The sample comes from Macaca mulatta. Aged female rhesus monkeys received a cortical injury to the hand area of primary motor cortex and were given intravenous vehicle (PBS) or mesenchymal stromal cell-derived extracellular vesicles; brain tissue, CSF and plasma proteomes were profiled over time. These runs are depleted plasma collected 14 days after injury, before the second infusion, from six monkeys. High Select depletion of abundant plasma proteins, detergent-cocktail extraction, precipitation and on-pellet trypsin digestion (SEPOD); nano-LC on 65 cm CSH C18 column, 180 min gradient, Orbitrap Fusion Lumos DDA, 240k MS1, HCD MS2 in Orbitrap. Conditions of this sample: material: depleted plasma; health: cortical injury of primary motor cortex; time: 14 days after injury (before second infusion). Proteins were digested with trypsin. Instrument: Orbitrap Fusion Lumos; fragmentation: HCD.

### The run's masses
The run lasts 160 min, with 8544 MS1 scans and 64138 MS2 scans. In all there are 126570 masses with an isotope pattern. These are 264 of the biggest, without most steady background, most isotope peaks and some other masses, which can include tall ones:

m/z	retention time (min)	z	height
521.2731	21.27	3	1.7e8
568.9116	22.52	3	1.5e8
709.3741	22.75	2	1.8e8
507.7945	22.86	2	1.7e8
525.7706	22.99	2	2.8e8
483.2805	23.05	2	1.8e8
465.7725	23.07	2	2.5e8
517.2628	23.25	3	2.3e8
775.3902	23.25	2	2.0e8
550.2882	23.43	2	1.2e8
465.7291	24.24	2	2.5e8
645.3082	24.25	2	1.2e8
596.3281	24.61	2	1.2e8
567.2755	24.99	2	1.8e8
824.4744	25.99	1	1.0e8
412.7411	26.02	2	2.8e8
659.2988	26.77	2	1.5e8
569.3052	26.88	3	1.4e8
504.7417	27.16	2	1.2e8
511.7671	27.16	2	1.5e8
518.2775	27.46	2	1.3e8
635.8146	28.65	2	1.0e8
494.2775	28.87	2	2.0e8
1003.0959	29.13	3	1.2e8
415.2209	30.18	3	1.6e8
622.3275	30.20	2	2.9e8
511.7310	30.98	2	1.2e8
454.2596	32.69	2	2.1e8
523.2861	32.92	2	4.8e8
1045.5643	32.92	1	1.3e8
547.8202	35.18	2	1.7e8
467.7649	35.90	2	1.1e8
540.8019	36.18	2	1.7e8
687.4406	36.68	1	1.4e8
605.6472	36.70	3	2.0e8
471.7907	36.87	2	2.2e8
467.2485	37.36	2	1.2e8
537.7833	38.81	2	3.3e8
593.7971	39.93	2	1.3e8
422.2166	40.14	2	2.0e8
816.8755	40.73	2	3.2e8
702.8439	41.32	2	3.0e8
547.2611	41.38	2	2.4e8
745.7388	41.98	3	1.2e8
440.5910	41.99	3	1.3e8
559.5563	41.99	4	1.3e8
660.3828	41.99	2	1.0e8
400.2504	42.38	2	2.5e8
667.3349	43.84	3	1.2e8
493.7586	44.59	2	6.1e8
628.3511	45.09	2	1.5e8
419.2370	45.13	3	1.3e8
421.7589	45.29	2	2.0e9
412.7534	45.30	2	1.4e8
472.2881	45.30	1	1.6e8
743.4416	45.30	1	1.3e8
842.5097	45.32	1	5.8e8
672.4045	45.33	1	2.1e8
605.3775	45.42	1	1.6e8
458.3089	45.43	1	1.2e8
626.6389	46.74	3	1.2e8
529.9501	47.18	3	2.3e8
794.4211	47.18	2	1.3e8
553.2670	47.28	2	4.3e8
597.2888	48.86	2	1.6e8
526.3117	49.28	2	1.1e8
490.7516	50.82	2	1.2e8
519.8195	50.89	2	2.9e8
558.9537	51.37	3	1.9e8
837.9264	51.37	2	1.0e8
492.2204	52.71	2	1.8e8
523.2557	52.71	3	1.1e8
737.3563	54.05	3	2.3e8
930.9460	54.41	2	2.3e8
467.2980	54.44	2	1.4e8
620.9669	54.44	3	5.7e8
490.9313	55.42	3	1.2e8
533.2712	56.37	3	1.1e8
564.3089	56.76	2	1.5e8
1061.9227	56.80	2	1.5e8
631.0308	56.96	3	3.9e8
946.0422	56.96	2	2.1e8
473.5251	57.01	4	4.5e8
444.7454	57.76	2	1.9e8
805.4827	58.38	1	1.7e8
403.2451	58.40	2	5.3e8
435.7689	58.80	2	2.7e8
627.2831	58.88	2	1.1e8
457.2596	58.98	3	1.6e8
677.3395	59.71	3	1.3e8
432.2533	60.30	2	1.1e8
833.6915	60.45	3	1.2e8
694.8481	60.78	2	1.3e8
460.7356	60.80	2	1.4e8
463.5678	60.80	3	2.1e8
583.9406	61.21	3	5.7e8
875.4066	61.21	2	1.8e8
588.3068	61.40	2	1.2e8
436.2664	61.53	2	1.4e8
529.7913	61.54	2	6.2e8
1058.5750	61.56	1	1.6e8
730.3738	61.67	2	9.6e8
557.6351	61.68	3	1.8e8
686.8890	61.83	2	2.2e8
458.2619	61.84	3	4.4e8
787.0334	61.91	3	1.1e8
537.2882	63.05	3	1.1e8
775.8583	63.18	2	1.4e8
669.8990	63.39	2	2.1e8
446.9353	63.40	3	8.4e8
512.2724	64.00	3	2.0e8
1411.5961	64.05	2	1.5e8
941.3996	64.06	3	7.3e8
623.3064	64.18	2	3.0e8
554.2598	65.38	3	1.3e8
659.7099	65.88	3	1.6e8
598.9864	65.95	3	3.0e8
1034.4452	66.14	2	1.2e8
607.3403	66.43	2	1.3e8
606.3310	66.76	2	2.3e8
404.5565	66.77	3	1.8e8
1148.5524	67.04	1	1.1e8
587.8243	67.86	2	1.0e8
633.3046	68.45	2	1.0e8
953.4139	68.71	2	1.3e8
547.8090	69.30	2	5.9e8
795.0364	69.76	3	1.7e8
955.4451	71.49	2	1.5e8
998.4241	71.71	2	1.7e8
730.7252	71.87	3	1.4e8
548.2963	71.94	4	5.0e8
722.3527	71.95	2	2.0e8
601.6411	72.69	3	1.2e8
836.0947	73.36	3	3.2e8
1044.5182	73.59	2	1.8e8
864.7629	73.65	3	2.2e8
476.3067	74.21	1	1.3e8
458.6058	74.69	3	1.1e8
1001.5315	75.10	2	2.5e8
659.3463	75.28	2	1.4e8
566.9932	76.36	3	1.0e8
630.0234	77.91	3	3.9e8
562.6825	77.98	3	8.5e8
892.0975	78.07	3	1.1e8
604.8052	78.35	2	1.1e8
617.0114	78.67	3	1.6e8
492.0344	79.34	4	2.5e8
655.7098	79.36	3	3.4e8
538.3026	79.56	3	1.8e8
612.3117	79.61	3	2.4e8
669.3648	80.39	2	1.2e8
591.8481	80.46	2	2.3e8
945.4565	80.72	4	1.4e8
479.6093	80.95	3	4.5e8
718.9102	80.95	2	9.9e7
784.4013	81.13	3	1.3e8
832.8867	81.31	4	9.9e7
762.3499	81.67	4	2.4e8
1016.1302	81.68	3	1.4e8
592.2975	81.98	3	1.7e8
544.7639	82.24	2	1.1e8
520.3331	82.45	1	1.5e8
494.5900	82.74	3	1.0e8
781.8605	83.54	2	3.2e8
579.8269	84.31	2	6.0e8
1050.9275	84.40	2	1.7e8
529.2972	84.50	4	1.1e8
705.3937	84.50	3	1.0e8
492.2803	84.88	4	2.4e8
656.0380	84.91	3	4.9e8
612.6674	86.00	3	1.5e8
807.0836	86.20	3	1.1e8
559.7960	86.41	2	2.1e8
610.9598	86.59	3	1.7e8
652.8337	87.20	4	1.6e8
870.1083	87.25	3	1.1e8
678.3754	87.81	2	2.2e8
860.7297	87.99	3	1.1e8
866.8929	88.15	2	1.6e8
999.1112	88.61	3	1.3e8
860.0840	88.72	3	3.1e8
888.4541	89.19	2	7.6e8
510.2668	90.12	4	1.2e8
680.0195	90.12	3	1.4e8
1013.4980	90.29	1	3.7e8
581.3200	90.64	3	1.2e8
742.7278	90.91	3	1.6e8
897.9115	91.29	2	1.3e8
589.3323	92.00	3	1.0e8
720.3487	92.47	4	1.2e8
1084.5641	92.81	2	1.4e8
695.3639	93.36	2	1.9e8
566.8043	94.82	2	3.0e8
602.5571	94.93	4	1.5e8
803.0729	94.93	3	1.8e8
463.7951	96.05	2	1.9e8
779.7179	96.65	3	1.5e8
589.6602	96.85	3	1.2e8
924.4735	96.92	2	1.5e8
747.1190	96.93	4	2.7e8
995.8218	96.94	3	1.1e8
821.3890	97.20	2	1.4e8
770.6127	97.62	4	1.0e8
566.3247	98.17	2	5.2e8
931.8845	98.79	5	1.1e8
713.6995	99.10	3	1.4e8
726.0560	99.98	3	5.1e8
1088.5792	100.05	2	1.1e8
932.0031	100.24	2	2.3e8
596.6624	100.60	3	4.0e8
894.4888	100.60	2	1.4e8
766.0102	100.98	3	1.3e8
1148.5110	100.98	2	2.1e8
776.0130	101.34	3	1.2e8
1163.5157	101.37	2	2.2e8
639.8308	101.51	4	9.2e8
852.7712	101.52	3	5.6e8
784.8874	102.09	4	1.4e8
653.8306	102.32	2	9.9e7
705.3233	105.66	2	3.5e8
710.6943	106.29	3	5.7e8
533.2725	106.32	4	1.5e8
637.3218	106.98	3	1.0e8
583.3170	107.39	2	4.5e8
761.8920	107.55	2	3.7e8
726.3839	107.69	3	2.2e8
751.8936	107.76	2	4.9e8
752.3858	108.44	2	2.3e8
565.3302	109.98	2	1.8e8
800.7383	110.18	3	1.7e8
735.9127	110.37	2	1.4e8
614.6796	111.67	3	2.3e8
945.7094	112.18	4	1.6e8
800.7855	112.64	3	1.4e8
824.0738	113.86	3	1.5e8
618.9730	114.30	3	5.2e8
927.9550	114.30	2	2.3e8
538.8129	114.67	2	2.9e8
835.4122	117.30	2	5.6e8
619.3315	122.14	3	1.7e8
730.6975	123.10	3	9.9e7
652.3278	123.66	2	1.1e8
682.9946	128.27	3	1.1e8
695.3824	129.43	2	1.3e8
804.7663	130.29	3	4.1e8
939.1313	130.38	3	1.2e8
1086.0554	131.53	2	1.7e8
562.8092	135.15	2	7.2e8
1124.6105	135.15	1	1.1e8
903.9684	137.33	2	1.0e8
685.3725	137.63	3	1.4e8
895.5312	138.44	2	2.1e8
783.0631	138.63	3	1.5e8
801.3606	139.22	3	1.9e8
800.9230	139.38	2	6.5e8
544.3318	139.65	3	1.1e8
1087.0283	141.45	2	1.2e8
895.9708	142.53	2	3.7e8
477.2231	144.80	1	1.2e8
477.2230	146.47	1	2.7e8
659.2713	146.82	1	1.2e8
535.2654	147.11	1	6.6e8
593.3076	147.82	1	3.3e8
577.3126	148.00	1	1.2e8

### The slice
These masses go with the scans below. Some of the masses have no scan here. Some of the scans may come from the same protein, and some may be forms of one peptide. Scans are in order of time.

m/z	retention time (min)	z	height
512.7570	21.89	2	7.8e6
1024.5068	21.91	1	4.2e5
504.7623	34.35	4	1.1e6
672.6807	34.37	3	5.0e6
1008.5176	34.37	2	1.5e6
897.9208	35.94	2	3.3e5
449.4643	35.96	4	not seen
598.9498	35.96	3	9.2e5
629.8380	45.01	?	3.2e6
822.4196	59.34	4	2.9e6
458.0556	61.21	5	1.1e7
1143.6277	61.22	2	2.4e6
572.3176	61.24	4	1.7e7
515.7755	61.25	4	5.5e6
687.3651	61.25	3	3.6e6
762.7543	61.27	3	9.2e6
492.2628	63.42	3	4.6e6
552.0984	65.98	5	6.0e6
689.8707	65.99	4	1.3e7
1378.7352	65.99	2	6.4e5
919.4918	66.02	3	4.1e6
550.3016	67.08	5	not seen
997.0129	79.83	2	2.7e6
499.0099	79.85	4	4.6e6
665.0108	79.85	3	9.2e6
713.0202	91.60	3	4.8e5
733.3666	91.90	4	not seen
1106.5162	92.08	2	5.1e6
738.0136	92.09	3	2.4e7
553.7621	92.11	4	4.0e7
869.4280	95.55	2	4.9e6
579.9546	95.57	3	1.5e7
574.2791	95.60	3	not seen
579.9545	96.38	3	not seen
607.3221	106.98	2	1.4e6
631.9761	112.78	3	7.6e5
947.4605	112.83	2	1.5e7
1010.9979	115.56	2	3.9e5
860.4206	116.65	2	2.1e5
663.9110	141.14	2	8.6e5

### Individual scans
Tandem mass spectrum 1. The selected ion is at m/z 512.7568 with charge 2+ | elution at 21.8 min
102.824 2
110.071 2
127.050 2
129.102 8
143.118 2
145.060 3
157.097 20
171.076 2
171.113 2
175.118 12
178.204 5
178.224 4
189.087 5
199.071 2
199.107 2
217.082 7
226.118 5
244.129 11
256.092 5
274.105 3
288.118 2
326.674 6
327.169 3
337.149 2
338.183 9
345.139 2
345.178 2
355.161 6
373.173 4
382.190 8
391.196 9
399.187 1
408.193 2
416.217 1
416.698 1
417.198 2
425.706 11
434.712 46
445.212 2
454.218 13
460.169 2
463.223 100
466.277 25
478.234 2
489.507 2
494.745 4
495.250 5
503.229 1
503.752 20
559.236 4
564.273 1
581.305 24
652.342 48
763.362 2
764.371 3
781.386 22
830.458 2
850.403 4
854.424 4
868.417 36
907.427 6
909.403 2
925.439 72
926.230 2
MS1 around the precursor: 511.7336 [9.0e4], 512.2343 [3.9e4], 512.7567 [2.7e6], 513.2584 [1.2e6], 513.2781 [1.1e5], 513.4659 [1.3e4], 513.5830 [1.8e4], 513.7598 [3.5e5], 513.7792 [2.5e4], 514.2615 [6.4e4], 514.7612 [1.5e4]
Possible identities:
1. VGSEADKYR: 0.99
Source protein: Fibrinogen gamma chain (FGG, F6UZ20)
What each peak is: y1 at 175.118, y2 at 338.183, y3 at 466.277, y4 at 581.305, y5 at 652.342, y5²⁺ at 326.674, y6 at 781.386, y6²⁺ at 391.196, y7 at 868.417, y7²⁺ at 434.712, y8 at 925.439, y8²⁺ at 463.223, b2 at 157.097, b3 at 244.129, b4 at 373.173, b6 at 559.236, b8 at 850.403, y4-NH3 at 564.273, y6-H2O²⁺ at 382.190, y8-H2O at 907.427, y8-H2O²⁺ at 454.218, b3-H2O at 226.118, b4-H2O at 355.161, b8-H2O²⁺ at 416.698, a2 at 129.102, a4 at 345.178, prec-H2O²⁺ at 503.752, internal-GS-H2O at 127.050, internal-GS at 145.060, internal-SE-CO at 189.087, internal-SE-H2O at 199.071, internal-SE at 217.082, internal-GSE-H2O at 256.092, internal-GSE at 274.105, internal-SEA at 288.118, internal-GSEA at 345.139

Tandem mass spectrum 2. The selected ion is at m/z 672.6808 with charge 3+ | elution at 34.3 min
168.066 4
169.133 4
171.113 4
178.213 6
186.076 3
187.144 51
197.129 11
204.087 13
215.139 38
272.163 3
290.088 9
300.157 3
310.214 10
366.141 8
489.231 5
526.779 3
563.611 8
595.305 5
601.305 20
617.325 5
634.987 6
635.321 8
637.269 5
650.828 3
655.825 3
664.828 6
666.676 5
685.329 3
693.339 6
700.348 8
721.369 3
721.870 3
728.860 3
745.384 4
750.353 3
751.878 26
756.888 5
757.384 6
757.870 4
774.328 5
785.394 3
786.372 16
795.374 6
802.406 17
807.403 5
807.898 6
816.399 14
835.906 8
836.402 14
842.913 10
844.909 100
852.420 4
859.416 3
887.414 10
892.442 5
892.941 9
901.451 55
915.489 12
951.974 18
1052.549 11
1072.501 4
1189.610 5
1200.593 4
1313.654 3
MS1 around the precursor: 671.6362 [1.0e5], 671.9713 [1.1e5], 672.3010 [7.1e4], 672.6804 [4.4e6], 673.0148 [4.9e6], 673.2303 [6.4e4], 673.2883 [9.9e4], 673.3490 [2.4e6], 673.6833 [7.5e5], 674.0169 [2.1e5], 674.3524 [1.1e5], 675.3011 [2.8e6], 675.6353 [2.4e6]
Possible identities:
1. LTIGEGQQHHLGGAKQAGDV: 0.99
Source protein: Fibrinogen gamma chain (FGG, F6UZ20)
What each peak is: y5 at 489.231, y6 at 617.325, y8 at 745.384, y9 at 802.406, y10 at 915.489, y11 at 1052.549, y11²⁺ at 526.779, y12 at 1189.610, y12²⁺ at 595.305, y15²⁺ at 751.878, y16²⁺ at 816.399, y17²⁺ at 844.909, y17³⁺ at 563.611, y18²⁺ at 901.451, y18³⁺ at 601.305, y19²⁺ at 951.974, y19³⁺ at 634.987, b2 at 215.139, y13-NH3²⁺ at 650.828, y17-H2O²⁺ at 835.906, y17-NH3²⁺ at 836.402, y18-H2O²⁺ at 892.442, y18-NH3²⁺ at 892.941, b2-H2O at 197.129, b3-H2O at 310.214, a2 at 187.144, prec-H2O³⁺ at 666.676, internal-IG at 171.113, internal-TIG at 272.163, internal-IGE at 300.157, y19³⁺ isotope at 635.321

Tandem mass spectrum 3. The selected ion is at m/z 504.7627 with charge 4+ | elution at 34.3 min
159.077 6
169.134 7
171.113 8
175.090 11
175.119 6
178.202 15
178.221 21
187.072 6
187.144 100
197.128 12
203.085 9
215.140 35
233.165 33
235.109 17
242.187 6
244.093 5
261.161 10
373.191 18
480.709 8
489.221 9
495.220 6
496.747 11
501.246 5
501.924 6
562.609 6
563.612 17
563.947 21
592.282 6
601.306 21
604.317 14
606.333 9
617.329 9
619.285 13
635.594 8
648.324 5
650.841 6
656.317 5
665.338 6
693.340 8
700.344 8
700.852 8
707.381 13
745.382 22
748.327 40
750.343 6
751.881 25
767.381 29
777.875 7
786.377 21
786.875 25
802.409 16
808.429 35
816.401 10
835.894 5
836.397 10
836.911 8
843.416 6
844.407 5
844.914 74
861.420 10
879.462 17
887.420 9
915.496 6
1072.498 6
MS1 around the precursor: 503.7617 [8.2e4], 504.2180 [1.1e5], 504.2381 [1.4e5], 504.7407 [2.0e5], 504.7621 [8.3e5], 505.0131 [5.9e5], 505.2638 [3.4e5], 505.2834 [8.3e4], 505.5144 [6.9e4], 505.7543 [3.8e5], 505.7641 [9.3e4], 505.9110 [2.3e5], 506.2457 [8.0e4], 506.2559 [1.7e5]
The same neutral mass as scan 2, in a different charge state and at about the same time. Recurring here: that scan's y8, y9, y10, y15²⁺, y16²⁺, y17²⁺, y17³⁺ and y18³⁺.
Possible identities:
1. LTIGEGQQHHLGGAKQAGDV: 0.90
Source protein: Fibrinogen gamma chain (FGG, F6UZ20)
What each peak is: y6 at 617.329, y8 at 745.382, y9 at 802.409, y10 at 915.496, y15²⁺ at 751.881, y16²⁺ at 816.401, y17²⁺ at 844.914, y17³⁺ at 563.612, y18³⁺ at 601.306, b2 at 215.140, y17-NH3²⁺ at 836.397, b2-H2O at 197.128, a2 at 187.144, internal-GE-CO at 159.077, internal-IG at 171.113, internal-GE at 187.072, internal-GEG at 244.093, y17³⁺ isotope at 563.947

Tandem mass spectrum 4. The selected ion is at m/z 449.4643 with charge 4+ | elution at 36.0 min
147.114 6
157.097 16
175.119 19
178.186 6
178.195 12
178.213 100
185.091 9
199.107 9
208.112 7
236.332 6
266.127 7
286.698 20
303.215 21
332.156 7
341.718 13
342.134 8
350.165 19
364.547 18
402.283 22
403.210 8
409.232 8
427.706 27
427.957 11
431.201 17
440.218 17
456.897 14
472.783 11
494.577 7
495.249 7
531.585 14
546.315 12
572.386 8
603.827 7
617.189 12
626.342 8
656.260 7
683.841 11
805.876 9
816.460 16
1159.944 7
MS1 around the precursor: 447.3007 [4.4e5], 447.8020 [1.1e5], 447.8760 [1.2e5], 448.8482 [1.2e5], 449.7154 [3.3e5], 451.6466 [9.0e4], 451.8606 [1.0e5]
Possible identities:
1. SPEDC(+57.02)DFKEDGLVKR: 0.99
Source protein: Cathelicidin antimicrobial peptide (CAMP, Q9GLV5)
What each peak is: y1 at 175.119, y2 at 303.215, y3 at 402.283, y5 at 572.386, y5²⁺ at 286.698, y7 at 816.460, y8²⁺ at 472.783, y9²⁺ at 546.315, y9³⁺ at 364.547, y10²⁺ at 603.827, y11²⁺ at 683.841, y12³⁺ at 494.577, y13²⁺ at 805.876, y14⁴⁺ at 427.706, b2 at 185.091, a2 at 157.097, internal-PEDC(+57.02)D at 617.189, y14⁴⁺ isotope at 427.957

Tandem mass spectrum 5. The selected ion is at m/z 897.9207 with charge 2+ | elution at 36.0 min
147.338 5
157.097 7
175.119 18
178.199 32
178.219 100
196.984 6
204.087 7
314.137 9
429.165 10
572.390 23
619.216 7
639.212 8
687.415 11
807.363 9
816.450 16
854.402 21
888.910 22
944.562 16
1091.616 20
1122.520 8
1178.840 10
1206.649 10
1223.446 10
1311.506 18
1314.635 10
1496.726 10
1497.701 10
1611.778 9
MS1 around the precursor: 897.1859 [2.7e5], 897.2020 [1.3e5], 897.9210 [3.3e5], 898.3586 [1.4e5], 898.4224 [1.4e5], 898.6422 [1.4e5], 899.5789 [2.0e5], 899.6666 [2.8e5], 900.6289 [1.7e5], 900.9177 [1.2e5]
The same neutral mass as scan 4, at another charge and at about the same time. The peaks in common include scan 4's y1, y5 and y7.
Possible identities:
1. SPEDC(+57.02)DFKEDGLVKR: 0.99
Source protein: Cathelicidin antimicrobial peptide (CAMP, Q9GLV5)
What each peak is: y1 at 175.119, y5 at 572.390, y6 at 687.415, y7 at 816.450, y8 at 944.562, y9 at 1091.616, y10 at 1206.649, y14²⁺ at 854.402, b3 at 314.137, b4 at 429.165, b10 at 1223.446, a2 at 157.097, prec-H2O²⁺ at 888.910

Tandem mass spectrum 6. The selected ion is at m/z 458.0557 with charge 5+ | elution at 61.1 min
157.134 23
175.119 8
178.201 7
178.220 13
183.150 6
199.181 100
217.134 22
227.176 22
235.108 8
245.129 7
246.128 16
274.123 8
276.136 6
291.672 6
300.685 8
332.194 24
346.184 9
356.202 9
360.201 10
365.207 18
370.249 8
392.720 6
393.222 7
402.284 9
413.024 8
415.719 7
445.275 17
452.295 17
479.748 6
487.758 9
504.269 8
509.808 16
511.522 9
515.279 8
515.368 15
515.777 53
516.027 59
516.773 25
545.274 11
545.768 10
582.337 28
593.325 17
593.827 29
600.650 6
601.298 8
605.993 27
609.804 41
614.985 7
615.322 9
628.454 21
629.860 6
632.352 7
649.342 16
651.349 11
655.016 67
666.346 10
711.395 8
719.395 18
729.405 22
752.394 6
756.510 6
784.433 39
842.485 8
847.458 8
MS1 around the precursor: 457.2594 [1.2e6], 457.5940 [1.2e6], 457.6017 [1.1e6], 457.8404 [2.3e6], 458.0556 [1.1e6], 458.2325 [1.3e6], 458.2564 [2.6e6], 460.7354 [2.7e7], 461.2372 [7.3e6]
Possible identities:
1. IIPFNRLTIGEGQQHHLGGAK: 0.99
Source protein: Fibrinogen gamma chain (FGG, F6UZ20)
What each peak is: y4 at 332.194, y5 at 445.275, y6 at 582.337, y6²⁺ at 291.672, y7 at 719.395, y7²⁺ at 360.201, y8 at 847.458, y10²⁺ at 516.773, y12²⁺ at 609.804, y13²⁺ at 666.346, y17³⁺ at 605.993, y18³⁺ at 655.016, b2 at 227.176, b14²⁺ at 784.433, y8-NH3²⁺ at 415.719, y9-NH3²⁺ at 479.748, b13-H2O²⁺ at 711.395, a2 at 199.181, internal-PF-CO at 217.134, internal-PF at 245.129, internal-PFNRLT at 729.405

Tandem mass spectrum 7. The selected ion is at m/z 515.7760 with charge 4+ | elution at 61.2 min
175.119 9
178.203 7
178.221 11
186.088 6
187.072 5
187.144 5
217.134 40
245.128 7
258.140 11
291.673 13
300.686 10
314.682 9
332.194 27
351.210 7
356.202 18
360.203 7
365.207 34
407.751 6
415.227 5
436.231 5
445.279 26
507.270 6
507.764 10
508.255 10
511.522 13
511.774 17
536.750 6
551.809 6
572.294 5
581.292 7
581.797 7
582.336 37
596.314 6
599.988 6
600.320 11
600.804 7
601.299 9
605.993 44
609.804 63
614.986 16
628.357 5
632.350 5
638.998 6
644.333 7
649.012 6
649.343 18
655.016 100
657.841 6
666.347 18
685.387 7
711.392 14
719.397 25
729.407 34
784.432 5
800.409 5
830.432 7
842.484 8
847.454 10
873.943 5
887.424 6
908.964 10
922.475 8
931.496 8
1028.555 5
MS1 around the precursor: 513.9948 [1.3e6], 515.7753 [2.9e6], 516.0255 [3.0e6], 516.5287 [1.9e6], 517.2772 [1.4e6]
Relative to scan 6, this peptide measures about 226.17 Da lighter. Recurring here: scan 6's y6²⁺, y7, y7²⁺, y8, y12²⁺, y13²⁺, y17³⁺ and y18³⁺.
Possible identities:
1. PFNRLTIGEGQQHHLGGAK: 0.99
Source protein: Fibrinogen gamma chain (FGG, F6UZ20)
What each peak is: y4 at 332.194, y5 at 445.279, y6 at 582.336, y6²⁺ at 291.673, y7 at 719.397, y7²⁺ at 360.203, y8 at 847.454, y11²⁺ at 581.292, y12²⁺ at 609.804, y13²⁺ at 666.347, y17³⁺ at 605.993, y18³⁺ at 655.016, b2 at 245.128, b4²⁺ at 258.140, b5 at 628.357, b5²⁺ at 314.682, b6 at 729.407, b6²⁺ at 365.207, b7 at 842.484, b9 at 1028.555, b17³⁺ at 614.986, y8-NH3 at 830.432, y10-NH3²⁺ at 508.255, y12-H2O²⁺ at 600.804, b6-H2O at 711.392, b6-H2O²⁺ at 356.202, a2 at 217.134, prec-NH3⁴⁺ at 511.522, internal-GQ at 186.088, internal-GE at 187.072, prec-NH3⁴⁺ isotope at 511.774, y11²⁺ isotope at 581.797

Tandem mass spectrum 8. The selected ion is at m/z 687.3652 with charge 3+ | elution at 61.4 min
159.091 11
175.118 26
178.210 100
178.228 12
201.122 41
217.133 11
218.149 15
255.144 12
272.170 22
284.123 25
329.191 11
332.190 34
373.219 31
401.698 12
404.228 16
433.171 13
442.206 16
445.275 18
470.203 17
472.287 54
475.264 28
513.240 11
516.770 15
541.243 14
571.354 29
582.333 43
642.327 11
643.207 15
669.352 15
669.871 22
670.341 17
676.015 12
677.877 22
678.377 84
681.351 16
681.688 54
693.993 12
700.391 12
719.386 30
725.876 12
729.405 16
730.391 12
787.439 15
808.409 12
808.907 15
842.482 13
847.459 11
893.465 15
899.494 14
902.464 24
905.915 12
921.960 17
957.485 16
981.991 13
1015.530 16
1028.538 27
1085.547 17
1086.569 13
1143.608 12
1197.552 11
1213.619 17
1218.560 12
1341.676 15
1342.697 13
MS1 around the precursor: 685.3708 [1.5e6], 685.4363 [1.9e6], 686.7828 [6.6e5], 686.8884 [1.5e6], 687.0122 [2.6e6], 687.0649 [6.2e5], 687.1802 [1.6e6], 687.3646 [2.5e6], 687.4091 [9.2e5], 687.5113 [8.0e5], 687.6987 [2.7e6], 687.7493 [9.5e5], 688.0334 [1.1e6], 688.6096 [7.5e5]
The same neutral mass as scan 7, at another charge and at about the same time. Shared peaks include scan 7's b6, b7, b9, y4, y5, y6, y7 and y8.
Possible identities:
1. PFNRLTIGEGQQHHLGGAK: 0.99
Source protein: Fibrinogen gamma chain (FGG, F6UZ20)
What each peak is: y2 at 218.149, y4 at 332.190, y5 at 445.275, y6 at 582.333, y7 at 719.386, y8 at 847.459, y10²⁺ at 516.770, b6 at 729.405, b7 at 842.482, b8 at 899.494, b9 at 1028.538, b10 at 1085.547, b11 at 1213.619, b12 at 1341.676, b14²⁺ at 808.409, b16²⁺ at 893.465, b17²⁺ at 921.960, b18²⁺ at 957.485, y2-NH3 at 201.122, a2 at 217.133, prec-H2O³⁺ at 681.351, prec-NH3³⁺ at 681.688, b14²⁺ isotope at 808.907

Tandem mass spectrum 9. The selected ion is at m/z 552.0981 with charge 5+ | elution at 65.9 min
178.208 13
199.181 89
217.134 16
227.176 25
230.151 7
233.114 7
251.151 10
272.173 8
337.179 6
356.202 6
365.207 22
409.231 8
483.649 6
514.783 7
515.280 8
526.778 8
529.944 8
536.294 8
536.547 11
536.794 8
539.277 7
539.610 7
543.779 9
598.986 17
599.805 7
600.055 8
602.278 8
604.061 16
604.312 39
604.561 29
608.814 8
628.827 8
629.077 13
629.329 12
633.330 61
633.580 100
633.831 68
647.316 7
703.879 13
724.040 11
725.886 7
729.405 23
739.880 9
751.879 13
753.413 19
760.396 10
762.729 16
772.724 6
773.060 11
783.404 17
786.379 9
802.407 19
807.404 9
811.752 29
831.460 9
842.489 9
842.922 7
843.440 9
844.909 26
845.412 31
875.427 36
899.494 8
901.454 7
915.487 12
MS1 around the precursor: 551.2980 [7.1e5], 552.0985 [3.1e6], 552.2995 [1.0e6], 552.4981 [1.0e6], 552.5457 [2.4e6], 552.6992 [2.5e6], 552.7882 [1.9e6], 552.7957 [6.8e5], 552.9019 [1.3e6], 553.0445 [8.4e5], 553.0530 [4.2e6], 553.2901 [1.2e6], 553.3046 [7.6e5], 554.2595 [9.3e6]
Compared with scan 6, this peptide measures about 470.21 Da heavier. The peaks in common include that scan's b2. Shifted by that mass, divided by the ion's charge: scan 6's y4 to 802.407 (y9 here), y5 to 915.487 (y10 here), y6²⁺ to 526.778 (y11²⁺ here), y10²⁺ to 751.879 (y15²⁺ here), y12²⁺ to 844.909 (y17²⁺ here).
Possible identities:
1. IIPFNRLTIGEGQQHHLGGAKQAGDV: 0.90
Source protein: Fibrinogen gamma chain (FGG, F6UZ20)
What each peak is: y2 at 233.114, y9 at 802.407, y10 at 915.487, y11²⁺ at 526.778, y15²⁺ at 751.879, y17²⁺ at 844.909, y18²⁺ at 901.454, y22³⁺ at 762.729, y23³⁺ at 811.752, b2 at 227.176, a2 at 199.181, internal-PFNRLT at 729.405, y17²⁺ isotope at 845.412

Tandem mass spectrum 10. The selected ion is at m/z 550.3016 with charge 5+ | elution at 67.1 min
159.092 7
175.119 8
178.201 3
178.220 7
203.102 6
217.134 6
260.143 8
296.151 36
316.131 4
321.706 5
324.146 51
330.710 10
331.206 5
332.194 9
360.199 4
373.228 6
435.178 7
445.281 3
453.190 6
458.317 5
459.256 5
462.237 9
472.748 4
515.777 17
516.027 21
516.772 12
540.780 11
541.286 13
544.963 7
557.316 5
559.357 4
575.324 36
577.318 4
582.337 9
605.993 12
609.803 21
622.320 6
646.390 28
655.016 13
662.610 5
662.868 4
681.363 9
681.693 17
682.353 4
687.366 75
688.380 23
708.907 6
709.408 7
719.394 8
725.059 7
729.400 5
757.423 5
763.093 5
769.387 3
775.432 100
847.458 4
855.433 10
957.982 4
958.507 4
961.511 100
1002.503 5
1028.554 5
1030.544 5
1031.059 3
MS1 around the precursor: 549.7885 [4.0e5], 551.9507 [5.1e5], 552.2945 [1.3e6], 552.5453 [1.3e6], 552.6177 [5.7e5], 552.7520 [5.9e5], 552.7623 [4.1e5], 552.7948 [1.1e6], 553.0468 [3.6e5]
Relative to scan 6, the neutral mass is about 461.23 Da heavier. Shared peaks include scan 6's y6, y7, y7²⁺, y8, y10²⁺, y12²⁺, y17³⁺ and y18³⁺.
Possible identities:
1. TTMKIIPFNRLTIGEGQQHHLGGAK: 0.99
Source protein: Fibrinogen gamma chain (FGG, F6UZ20)
What each peak is: y4 at 332.194, y5 at 445.281, y6 at 582.337, y7 at 719.394, y7²⁺ at 360.199, y8 at 847.458, y10²⁺ at 516.772, y12²⁺ at 609.803, y17³⁺ at 605.993, y18³⁺ at 655.016, y19²⁺ at 1030.544, y19³⁺ at 687.366, y20³⁺ at 725.059, b2 at 203.102, b4 at 462.237, b5 at 575.324, b12²⁺ at 708.907, b3-H2O at 316.131, b5-H2O at 557.316, b9-H2O at 1028.554, internal-MKI at 373.228, b12²⁺ isotope at 709.408

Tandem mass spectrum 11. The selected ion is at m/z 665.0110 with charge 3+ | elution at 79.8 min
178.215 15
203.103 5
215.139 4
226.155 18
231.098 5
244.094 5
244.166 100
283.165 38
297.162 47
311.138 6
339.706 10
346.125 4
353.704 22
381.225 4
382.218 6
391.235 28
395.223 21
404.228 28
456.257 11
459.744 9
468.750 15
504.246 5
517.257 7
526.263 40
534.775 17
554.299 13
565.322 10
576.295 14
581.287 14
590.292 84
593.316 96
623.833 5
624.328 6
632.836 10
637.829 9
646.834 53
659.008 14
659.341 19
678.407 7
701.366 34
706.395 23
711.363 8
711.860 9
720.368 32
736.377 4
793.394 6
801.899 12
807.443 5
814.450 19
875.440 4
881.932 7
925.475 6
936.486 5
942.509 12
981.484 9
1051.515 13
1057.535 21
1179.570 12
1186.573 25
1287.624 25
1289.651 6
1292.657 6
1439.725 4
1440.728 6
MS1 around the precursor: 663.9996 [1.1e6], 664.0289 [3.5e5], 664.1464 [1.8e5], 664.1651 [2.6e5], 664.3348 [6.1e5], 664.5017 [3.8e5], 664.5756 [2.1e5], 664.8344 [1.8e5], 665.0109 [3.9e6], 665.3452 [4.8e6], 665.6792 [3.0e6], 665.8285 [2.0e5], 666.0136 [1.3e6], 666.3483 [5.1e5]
Possible identities:
1. VREAHLTEDQIFYFPK: 0.99
Source protein: Complement component C8 gamma chain (C8G, F7GRA6)
What each peak is: y2 at 244.166, y3 at 391.235, y4 at 554.299, y5 at 701.366, y6 at 814.450, y7 at 942.509, y8 at 1057.535, y9 at 1186.573, y10 at 1287.624, b4 at 456.257, b5 at 593.316, b5²⁺ at 297.162, b6 at 706.395, b6²⁺ at 353.704, b7 at 807.443, b7²⁺ at 404.228, b8 at 936.486, b8²⁺ at 468.750, b9 at 1051.515, b9²⁺ at 526.263, b10 at 1179.570, b10²⁺ at 590.292, b11 at 1292.657, b11²⁺ at 646.834, b12 at 1439.725, b12²⁺ at 720.368, b13²⁺ at 801.899, b14²⁺ at 875.440, y2-H2O at 226.155, y7-NH3 at 925.475, b5-NH3 at 576.295, b7-H2O²⁺ at 395.223, b8-H2O²⁺ at 459.744, b9-H2O²⁺ at 517.257, b10-H2O²⁺ at 581.287, b11-H2O²⁺ at 637.829, b12-H2O²⁺ at 711.363, b12-NH3²⁺ at 711.860, b13-NH3²⁺ at 793.394, a5 at 565.322, a6 at 678.407, prec-H2O³⁺ at 659.008, prec-NH3³⁺ at 659.341, internal-TE-CO at 203.103, internal-LT at 215.139, internal-TE at 231.098, internal-DQ at 244.094, internal-FY at 311.138, internal-TED at 346.125, internal-DQIF at 504.246, b12 isotope at 1440.728

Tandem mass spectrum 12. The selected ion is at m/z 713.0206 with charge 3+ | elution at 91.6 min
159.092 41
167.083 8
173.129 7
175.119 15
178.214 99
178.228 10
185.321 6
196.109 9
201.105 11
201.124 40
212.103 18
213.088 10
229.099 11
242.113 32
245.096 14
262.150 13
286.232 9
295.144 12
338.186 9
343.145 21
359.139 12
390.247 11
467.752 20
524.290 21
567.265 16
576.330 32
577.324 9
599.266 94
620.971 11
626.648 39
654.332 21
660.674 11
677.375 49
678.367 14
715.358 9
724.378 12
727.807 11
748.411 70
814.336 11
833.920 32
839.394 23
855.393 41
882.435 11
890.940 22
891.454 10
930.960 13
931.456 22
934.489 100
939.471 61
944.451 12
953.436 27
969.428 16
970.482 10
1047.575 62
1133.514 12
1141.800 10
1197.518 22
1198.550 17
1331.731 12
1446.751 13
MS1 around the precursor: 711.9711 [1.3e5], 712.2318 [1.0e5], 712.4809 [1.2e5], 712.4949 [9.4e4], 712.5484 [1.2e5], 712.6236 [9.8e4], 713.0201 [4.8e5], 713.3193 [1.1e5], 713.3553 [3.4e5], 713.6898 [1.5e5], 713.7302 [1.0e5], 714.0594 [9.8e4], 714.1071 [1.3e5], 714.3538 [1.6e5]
Possible identities:
1. ASTPNGYDNGIIWATWKSR: 0.99
Source protein: Fibrinogen gamma chain (FGG, F6UZ20)
What each peak is: y1 at 175.119, y2 at 262.150, y3 at 390.247, y4 at 576.330, y5 at 677.375, y6 at 748.411, y7 at 934.489, y7²⁺ at 467.752, y8 at 1047.575, y8²⁺ at 524.290, y11 at 1331.731, y12 at 1446.751, y14²⁺ at 833.920, y15²⁺ at 890.940, y16²⁺ at 939.471, y16³⁺ at 626.648, y12-NH3²⁺ at 715.358, y15-NH3²⁺ at 882.435, y16-NH3²⁺ at 930.960, b3-H2O at 242.113, internal-PN at 212.103, imm(W) at 159.092, y16-NH3²⁺ isotope at 931.456

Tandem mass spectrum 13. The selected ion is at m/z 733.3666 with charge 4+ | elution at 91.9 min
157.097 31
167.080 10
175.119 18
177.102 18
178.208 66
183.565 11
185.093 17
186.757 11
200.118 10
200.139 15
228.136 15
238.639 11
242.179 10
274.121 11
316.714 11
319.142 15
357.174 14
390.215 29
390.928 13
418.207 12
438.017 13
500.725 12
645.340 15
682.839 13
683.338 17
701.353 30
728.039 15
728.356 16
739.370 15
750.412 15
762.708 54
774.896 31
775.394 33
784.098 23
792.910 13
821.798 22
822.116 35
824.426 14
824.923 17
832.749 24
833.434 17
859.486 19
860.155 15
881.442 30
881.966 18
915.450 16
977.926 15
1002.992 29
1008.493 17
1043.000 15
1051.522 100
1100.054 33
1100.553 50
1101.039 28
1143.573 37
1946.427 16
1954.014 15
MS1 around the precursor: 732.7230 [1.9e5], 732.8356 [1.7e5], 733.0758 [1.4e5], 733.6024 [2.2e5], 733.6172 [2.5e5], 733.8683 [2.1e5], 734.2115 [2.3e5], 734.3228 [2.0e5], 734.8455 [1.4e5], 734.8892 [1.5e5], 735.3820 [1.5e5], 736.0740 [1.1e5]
Possible identities:
1. GFGGVQVSPPNENVAIHNPSRPWWER: 0.90
Source protein: Alpha-amylase (AMY2B, H9EX43)
What each peak is: y1 at 175.119, y10²⁺ at 682.839, y11²⁺ at 739.370, y12²⁺ at 774.896, y13²⁺ at 824.426, y14²⁺ at 881.442, y16²⁺ at 1002.992, y17²⁺ at 1051.522, y17³⁺ at 701.353, y18²⁺ at 1100.054, y19²⁺ at 1143.573, y19³⁺ at 762.708, b4 at 319.142, b5 at 418.207, b7 at 645.340, y17-NH3²⁺ at 1043.000, a2 at 177.102, a5 at 390.215, y10²⁺ isotope at 683.338, y12²⁺ isotope at 775.394, y13²⁺ isotope at 824.923, y18²⁺ isotope at 1100.553

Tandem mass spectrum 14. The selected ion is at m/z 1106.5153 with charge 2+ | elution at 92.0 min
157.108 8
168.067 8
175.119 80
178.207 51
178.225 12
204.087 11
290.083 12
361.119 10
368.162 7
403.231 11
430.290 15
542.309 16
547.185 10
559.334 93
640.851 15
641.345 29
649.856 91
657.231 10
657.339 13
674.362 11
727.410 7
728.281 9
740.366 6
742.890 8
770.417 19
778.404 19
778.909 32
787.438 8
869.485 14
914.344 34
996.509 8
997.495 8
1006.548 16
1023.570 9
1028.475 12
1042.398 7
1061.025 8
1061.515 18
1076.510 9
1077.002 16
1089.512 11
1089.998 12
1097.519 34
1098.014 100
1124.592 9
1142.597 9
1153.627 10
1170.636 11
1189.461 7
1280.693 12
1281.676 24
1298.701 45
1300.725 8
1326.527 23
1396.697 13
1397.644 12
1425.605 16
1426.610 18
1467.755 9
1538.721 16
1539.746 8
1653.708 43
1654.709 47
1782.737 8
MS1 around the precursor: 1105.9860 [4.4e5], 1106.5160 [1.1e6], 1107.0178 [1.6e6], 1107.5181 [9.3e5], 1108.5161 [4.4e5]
Possible identities:
1. YGFC(+57.02)EAADQFHVLDEVRR: 0.99
Source protein: Complement component C8 gamma chain (C8G, F7GRA6)
What each peak is: y1 at 175.119, y3 at 430.290, y4 at 559.334, y5 at 674.362, y6 at 787.438, y8 at 1023.570, y9 at 1170.636, y10 at 1298.701, y10²⁺ at 649.856, y12²⁺ at 742.890, y13²⁺ at 778.404, b3 at 368.162, b5 at 657.231, b6 at 728.281, b8 at 914.344, b9 at 1042.398, b10 at 1189.461, b11 at 1326.527, b12 at 1425.605, b14 at 1653.708, b15 at 1782.737, y1-H2O at 157.108, y4-NH3 at 542.309, y5-NH3 at 657.339, y6-NH3 at 770.417, y7-NH3 at 869.485, y8-NH3 at 1006.548, y9-NH3 at 1153.627, y10-H2O at 1280.693, y10-NH3 at 1281.676, y10-H2O²⁺ at 640.851, y10-NH3²⁺ at 641.345, y11-NH3 at 1396.697, y12-NH3 at 1467.755, prec-H2O²⁺ at 1097.519, prec-NH3²⁺ at 1098.014, internal-C(+57.02)E at 290.083, internal-C(+57.02)EA at 361.119, y13²⁺ isotope at 778.909, b12 isotope at 1426.610, b14 isotope at 1654.709

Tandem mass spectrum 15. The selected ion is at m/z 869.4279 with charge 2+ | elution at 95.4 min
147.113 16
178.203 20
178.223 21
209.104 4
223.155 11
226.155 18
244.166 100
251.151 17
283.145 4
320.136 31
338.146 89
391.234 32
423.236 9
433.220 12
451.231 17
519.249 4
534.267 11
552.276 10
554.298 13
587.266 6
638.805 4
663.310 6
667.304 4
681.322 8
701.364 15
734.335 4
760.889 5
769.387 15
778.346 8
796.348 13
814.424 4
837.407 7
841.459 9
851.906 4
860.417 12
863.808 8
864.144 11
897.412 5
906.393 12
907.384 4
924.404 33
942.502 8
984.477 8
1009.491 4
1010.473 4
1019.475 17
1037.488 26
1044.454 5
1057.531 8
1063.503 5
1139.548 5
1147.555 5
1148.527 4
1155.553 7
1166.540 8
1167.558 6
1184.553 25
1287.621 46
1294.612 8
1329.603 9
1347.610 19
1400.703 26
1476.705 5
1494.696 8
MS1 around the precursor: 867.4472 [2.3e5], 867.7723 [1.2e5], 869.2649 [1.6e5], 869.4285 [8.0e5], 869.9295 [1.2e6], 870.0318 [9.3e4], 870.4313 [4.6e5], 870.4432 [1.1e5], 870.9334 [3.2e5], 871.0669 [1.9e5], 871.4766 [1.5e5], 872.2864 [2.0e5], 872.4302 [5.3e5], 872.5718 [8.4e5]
Compared with scan 11, the neutral mass is about 255.17 Da lighter. Recurring here: scan 11's y2, y3, y4, y5, y7, y8 and y10. Moved by the same mass: scan 11's b5 to 338.146 (b3 here), b6 to 451.231 (b4 here), b7 to 552.276 (b5 here), b8 to 681.322 (b6 here), b9 to 796.348 (b7 here).
Possible identities:
1. EAHLTEDQIFYFPK: 0.99
Source protein: Complement component C8 gamma chain (C8G, F7GRA6)
What each peak is: y1 at 147.113, y2 at 244.166, y3 at 391.234, y4 at 554.298, y5 at 701.364, y7 at 942.502, y8 at 1057.531, y10 at 1287.621, y11 at 1400.703, y12²⁺ at 769.387, b3 at 338.146, b4 at 451.231, b5 at 552.276, b6 at 681.322, b7 at 796.348, b8 at 924.404, b9 at 1037.488, b9²⁺ at 519.249, b10 at 1184.553, b11 at 1347.610, b12 at 1494.696, y2-H2O at 226.155, b3-H2O at 320.136, b4-H2O at 433.220, b5-H2O at 534.267, b6-H2O at 663.310, b7-H2O at 778.346, b8-H2O at 906.393, b8-NH3 at 907.384, b9-H2O at 1019.475, b10-H2O at 1166.540, b11-H2O at 1329.603, a4 at 423.236, a9 at 1009.491, prec-H2O²⁺ at 860.417, internal-AH at 209.104, internal-HL-CO at 223.155, internal-HL at 251.151

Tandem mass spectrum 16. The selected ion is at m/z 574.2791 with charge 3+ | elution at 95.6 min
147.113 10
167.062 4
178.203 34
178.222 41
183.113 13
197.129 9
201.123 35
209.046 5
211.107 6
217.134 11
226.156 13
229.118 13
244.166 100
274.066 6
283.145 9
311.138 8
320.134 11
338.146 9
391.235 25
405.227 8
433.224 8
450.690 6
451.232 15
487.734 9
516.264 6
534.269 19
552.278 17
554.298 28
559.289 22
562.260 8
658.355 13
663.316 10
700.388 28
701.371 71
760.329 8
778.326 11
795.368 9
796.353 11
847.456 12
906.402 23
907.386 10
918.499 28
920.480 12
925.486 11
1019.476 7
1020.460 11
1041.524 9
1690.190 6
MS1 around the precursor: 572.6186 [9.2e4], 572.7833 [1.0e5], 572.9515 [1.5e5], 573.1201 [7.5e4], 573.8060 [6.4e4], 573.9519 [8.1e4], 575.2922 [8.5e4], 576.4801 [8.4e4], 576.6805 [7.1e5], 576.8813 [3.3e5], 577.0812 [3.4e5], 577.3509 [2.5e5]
Relative to scan 15, this peptide measures about 17.03 Da lighter. The peaks in common include that scan's b4, b5, b7, y1, y2, y3, y4 and y5. Moved by the same mass: that scan's b8 to 907.386, b9 to 1020.460, y7 to 925.486.
Possible identities:
1. EAHLTEDQ(-17.03)IFYFPK: 0.70
Source protein: Complement component C8 gamma chain (C8G, F7GRA6), if the peptide is right
What each peak is: y1 at 147.113, y2 at 244.166, y3 at 391.235, y4 at 554.298, y5 at 701.371, y7 at 925.486, b3 at 338.146, b4 at 451.232, b5 at 552.278, b7 at 796.353, b8 at 907.386, b9 at 1020.460, y2-H2O at 226.156, b3-H2O at 320.134, b4-H2O at 433.224, b5-H2O at 534.269, b6-H2O at 663.316, b7-H2O at 778.326, internal-FY-CO at 283.145, internal-FY at 311.138

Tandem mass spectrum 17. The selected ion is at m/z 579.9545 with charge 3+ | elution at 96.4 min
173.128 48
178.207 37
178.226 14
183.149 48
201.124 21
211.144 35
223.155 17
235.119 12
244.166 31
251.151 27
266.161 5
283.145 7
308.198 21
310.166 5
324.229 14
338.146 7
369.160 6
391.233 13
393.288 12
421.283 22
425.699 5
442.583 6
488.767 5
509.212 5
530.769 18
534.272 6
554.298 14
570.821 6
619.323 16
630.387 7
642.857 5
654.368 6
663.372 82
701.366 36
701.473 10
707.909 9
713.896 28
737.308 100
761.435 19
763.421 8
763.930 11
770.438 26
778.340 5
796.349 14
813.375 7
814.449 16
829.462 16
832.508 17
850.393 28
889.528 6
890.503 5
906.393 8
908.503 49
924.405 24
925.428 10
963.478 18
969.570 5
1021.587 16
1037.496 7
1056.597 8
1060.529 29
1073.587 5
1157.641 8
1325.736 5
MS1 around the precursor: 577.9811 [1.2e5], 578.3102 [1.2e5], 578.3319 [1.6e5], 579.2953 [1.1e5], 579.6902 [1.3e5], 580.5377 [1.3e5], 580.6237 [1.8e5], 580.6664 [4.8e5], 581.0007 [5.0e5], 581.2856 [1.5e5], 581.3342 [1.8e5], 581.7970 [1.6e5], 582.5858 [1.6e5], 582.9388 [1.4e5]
Same neutral mass as scan 15, in a different charge state. Recurring here: scan 15's b3, b7, b8, b9, y2, y3, y4 and y5.
Possible identities:
1. EAHLTEDQIFYFPK: 0.99
Source protein: Complement component C8 gamma chain (C8G, F7GRA6)
What each peak is: y2 at 244.166, y3 at 391.233, y4 at 554.298, y5 at 701.366, y6 at 814.449, b3 at 338.146, b7 at 796.349, b8 at 924.405, b9 at 1037.496, b5-H2O at 534.272, b7-H2O at 778.340, b8-H2O at 906.393

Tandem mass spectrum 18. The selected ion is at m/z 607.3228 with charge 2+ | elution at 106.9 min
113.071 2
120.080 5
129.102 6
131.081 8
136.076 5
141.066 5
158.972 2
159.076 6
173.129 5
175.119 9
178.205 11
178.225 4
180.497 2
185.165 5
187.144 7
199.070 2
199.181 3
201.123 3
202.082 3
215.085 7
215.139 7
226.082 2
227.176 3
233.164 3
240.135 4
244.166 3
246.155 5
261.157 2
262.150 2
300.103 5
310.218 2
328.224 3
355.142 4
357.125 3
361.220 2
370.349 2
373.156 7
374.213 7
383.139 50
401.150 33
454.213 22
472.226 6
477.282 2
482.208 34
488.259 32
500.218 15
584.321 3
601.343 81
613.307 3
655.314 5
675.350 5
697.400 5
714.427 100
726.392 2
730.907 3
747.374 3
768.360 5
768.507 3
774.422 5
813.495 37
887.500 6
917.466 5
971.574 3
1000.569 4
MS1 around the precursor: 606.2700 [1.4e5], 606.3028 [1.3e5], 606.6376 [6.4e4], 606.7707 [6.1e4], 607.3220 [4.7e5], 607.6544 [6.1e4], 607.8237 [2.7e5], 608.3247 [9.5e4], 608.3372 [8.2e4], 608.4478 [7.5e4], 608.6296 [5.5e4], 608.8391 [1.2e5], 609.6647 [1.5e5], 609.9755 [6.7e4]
Possible identities:
1. C(+39.99)VGTVILNQAR: 0.75
Source protein: Cathelicidin antimicrobial peptide (CAMP, Q9GLV5), if the peptide is right
What each peak is: y1 at 175.119, y2 at 246.155, y3 at 374.213, y4 at 488.259, y5 at 601.343, y6 at 714.427, y7 at 813.495, y9 at 971.574, b3 at 300.103, b4 at 401.150, b5 at 500.218, b6 at 613.307, b7 at 726.392, y5-NH3 at 584.321, y6-NH3 at 697.400, y9-H2O²⁺ at 477.282, b4-H2O at 383.139, b5-H2O at 482.208, a2 at 215.085, a4 at 373.156, a5 at 472.226, internal-GT-CO at 131.081, internal-GT-H2O at 141.066, internal-GT at 159.076, internal-TV-CO at 173.129, internal-IL-CO at 199.181, internal-TV at 201.123, internal-IL at 227.176

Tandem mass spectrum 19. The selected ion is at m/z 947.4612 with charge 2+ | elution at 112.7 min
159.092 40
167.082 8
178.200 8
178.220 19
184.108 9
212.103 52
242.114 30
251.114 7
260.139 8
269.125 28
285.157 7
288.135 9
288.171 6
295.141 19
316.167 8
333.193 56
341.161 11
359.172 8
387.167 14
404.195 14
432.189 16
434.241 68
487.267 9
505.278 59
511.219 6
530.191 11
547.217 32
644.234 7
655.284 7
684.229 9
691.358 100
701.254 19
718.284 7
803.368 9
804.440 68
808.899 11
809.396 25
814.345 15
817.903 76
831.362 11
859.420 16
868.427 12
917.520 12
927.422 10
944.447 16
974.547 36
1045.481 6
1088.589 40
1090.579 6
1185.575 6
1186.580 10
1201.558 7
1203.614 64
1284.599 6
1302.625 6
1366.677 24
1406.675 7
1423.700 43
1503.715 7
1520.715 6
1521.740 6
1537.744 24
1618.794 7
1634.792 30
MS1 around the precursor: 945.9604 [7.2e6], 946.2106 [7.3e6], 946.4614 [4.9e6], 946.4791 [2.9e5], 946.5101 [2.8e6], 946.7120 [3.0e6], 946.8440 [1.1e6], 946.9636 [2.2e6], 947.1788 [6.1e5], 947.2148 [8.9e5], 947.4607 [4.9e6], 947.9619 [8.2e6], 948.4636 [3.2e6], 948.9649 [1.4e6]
Relative to scan 12, this peptide measures about 243.13 Da lighter. Shifted by that mass: that scan's y4 to 333.193 (y2 here), y5 to 434.241 (y3 here), y6 to 505.278 (y4 here), y7 to 691.358 (y5 here), y8 to 804.440 (y6 here).
Possible identities:
1. ASTPNGYDNGIIWATWK: 0.99
Source protein: Fibrinogen gamma chain (FGG, F6UZ20)
What each peak is: y2 at 333.193, y3 at 434.241, y4 at 505.278, y5 at 691.358, y6 at 804.440, y7 at 917.520, y8 at 974.547, y9 at 1088.589, y10 at 1203.614, y11 at 1366.677, y12 at 1423.700, y13 at 1537.744, y14 at 1634.792, y14²⁺ at 817.903, y15²⁺ at 868.427, y2-NH3 at 316.167, y4-H2O at 487.267, y10-NH3 at 1186.580, y12-NH3 at 1406.675, y13-NH3 at 1520.715, y14-H2O²⁺ at 808.899, y14-NH3²⁺ at 809.396, y15-H2O²⁺ at 859.420, b3-H2O at 242.114, b6-NH3 at 511.219, internal-PN-CO at 184.108, internal-PN at 212.103, internal-TW-CO at 260.139, internal-PNG at 269.125, internal-NGI at 285.157, internal-TW at 288.135, internal-WAT-H2O at 341.161, internal-WAT at 359.172, internal-PNGY at 432.189, internal-PNGYD at 547.217, imm(W) at 159.092

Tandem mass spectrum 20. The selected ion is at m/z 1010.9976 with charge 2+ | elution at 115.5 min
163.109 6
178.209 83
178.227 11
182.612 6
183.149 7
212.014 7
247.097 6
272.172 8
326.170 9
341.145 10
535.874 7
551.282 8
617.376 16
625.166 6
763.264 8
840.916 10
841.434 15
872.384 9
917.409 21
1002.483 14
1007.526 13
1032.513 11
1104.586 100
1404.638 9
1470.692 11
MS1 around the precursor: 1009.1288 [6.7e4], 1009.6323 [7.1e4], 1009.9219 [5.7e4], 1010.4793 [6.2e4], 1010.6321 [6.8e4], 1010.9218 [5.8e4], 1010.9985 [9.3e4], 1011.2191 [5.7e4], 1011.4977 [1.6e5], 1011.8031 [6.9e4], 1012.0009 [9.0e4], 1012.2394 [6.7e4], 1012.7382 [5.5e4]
Possible identities:
1. VN(-17.03)GSPIDNHPFAGDVVFPR: 0.35
Source protein: Neural cell adhesion molecule L1-like protein (EGK_11478, G7MKV5), if the peptide is right
What each peak is: y2 at 272.172, y5 at 617.376, y9 at 1007.526, y10 at 1104.586, y13 at 1470.692, y15²⁺ at 840.916, b4 at 341.145, b6 at 551.282, b9 at 917.409, b14 at 1404.638, prec-NH3²⁺ at 1002.483, internal-PID at 326.170

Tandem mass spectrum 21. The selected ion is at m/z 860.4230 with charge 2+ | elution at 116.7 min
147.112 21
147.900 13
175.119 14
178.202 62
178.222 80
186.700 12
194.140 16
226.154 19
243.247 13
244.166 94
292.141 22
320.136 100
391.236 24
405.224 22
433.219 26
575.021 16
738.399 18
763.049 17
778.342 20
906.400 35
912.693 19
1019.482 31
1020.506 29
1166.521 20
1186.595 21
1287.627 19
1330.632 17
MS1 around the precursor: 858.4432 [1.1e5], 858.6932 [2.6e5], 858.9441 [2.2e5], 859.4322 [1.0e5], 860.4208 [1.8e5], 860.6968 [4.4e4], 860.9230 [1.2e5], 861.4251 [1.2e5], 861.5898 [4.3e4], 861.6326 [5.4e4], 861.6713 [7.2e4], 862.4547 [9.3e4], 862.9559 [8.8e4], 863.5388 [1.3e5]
Relative to scan 15, this peptide measures about 18.01 Da lighter. Shared peaks include scan 15's y1, y2, y3 and y10. Moved by the same mass: that scan's b3 to 320.136, b4 to 433.219, b7 to 778.342, b8 to 906.400, b9 to 1019.482.
Possible identities:
1. (-18.01)-EAHLTEDQIFYFPK: 0.75
Source protein: Complement component C8 gamma chain (C8G, F7GRA6), if the peptide is right
What each peak is: y1 at 147.112, y2 at 244.166, y3 at 391.236, y9 at 1186.595, y10 at 1287.627, b3 at 320.136, b4 at 433.219, b7 at 778.342, b8 at 906.400, b9 at 1019.482, y2-H2O at 226.154, a3 at 292.141, a4 at 405.224

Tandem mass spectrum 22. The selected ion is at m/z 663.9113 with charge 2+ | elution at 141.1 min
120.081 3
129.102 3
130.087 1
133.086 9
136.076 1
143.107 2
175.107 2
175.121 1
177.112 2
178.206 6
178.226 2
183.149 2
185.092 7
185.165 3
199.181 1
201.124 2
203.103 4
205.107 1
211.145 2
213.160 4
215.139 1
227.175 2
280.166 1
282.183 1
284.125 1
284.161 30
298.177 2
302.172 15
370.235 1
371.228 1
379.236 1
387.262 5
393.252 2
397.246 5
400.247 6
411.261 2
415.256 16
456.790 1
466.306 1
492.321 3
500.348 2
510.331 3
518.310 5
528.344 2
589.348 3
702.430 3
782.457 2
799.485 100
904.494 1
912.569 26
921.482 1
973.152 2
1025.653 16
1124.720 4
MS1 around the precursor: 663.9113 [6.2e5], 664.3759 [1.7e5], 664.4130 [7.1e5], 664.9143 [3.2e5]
Possible identities:
1. TTVILPLAPFVR: 0.99
Source protein: Neural cell adhesion molecule L1-like protein (EGK_11478, G7MKV5)
What each peak is: y1 at 175.121, y4 at 518.310, y5 at 589.348, y6 at 702.430, y7 at 799.485, y7²⁺ at 400.247, y8 at 912.569, y8²⁺ at 456.790, y9 at 1025.653, y10 at 1124.720, b2 at 203.103, b3 at 302.172, b4 at 415.256, b5 at 528.344, y7-NH3 at 782.457, b2-H2O at 185.092, b3-H2O at 284.161, b4-H2O at 397.246, b5-H2O at 510.331, a2 at 175.107, a4 at 387.262, a5 at 500.348, internal-LP-CO at 183.149, internal-VI-CO at 185.165, internal-IL-CO at 199.181, internal-TV at 201.124, internal-LP at 211.145, internal-VI at 213.160, internal-IL at 227.175, internal-PLA at 282.183, internal-PLAP at 379.236, imm(F) at 120.081

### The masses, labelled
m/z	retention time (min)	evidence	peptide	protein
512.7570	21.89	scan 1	VGSEADKYR	FGG
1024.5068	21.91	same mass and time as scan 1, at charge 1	VGSEADKYR	FGG
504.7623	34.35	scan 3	LTIGEGQQHHLGGAKQAGDV	FGG
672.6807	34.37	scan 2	LTIGEGQQHHLGGAKQAGDV	FGG
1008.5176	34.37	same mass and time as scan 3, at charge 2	LTIGEGQQHHLGGAKQAGDV	FGG
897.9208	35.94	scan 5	SPEDC(+57.02)DFKEDGLVKR	CAMP
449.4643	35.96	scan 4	SPEDC(+57.02)DFKEDGLVKR	CAMP
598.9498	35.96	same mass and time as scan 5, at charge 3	SPEDC(+57.02)DFKEDGLVKR	CAMP
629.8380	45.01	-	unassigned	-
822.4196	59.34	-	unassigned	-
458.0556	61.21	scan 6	IIPFNRLTIGEGQQHHLGGAK	FGG
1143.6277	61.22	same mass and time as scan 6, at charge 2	IIPFNRLTIGEGQQHHLGGAK	FGG
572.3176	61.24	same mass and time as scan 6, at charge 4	IIPFNRLTIGEGQQHHLGGAK	FGG
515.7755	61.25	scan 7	PFNRLTIGEGQQHHLGGAK	FGG
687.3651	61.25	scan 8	PFNRLTIGEGQQHHLGGAK	FGG
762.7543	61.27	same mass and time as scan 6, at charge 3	IIPFNRLTIGEGQQHHLGGAK	FGG
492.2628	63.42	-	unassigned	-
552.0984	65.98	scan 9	IIPFNRLTIGEGQQHHLGGAKQAGDV	FGG
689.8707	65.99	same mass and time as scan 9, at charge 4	IIPFNRLTIGEGQQHHLGGAKQAGDV	FGG
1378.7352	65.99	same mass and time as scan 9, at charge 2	IIPFNRLTIGEGQQHHLGGAKQAGDV	FGG
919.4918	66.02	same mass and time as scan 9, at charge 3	IIPFNRLTIGEGQQHHLGGAKQAGDV	FGG
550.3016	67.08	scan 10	TTMKIIPFNRLTIGEGQQHHLGGAK	FGG
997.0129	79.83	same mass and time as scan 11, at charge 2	VREAHLTEDQIFYFPK	C8G
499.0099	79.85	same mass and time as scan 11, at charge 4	VREAHLTEDQIFYFPK	C8G
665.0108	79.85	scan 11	VREAHLTEDQIFYFPK	C8G
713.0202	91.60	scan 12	ASTPNGYDNGIIWATWKSR	FGG
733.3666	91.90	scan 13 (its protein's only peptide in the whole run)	GFGGVQVSPPNENVAIHNPSRPWWER	AMY2B (rests on one peptide)
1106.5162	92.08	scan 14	YGFC(+57.02)EAADQFHVLDEVRR	C8G
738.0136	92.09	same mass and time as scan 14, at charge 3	YGFC(+57.02)EAADQFHVLDEVRR	C8G
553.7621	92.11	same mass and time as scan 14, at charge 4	YGFC(+57.02)EAADQFHVLDEVRR	C8G
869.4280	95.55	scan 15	EAHLTEDQIFYFPK	C8G
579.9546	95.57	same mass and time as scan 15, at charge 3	EAHLTEDQIFYFPK	C8G
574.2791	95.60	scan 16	EAHLTEDQ(-17.03)IFYFPK (uncertain)	C8G, if the peptide is right
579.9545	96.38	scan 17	EAHLTEDQIFYFPK	C8G
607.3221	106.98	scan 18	C(+39.99)VGTVILNQAR (uncertain)	CAMP, if the peptide is right
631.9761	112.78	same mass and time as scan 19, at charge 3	ASTPNGYDNGIIWATWK	FGG
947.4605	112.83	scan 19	ASTPNGYDNGIIWATWK	FGG
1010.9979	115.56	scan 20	VN(-17.03)GSPIDNHPFAGDVVFPR (only a guess)	Neural cell adhesion molecule L1-like protein (G7MKV5), if the peptide is right
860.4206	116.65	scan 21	(-18.01)-EAHLTEDQIFYFPK (uncertain)	C8G, if the peptide is right
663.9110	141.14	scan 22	TTVILPLAPFVR	Neural cell adhesion molecule L1-like protein (G7MKV5)

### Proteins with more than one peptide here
- Scans 1, 2, 3, 6, 7, 8, 9, 10, 12 and 19: 8 peptides of Fibrinogen gamma chain (FGG, F6UZ20). These scans cover residues 293-301, 383-401 and 408-437 of its 437 residues.
- Scans 11, 14, 15 and 17: 3 peptides of Complement component C8 gamma chain (C8G, F7GRA6). These scans cover residues 169-202 of its 202 residues. Scans 16 and 21 may belong here too.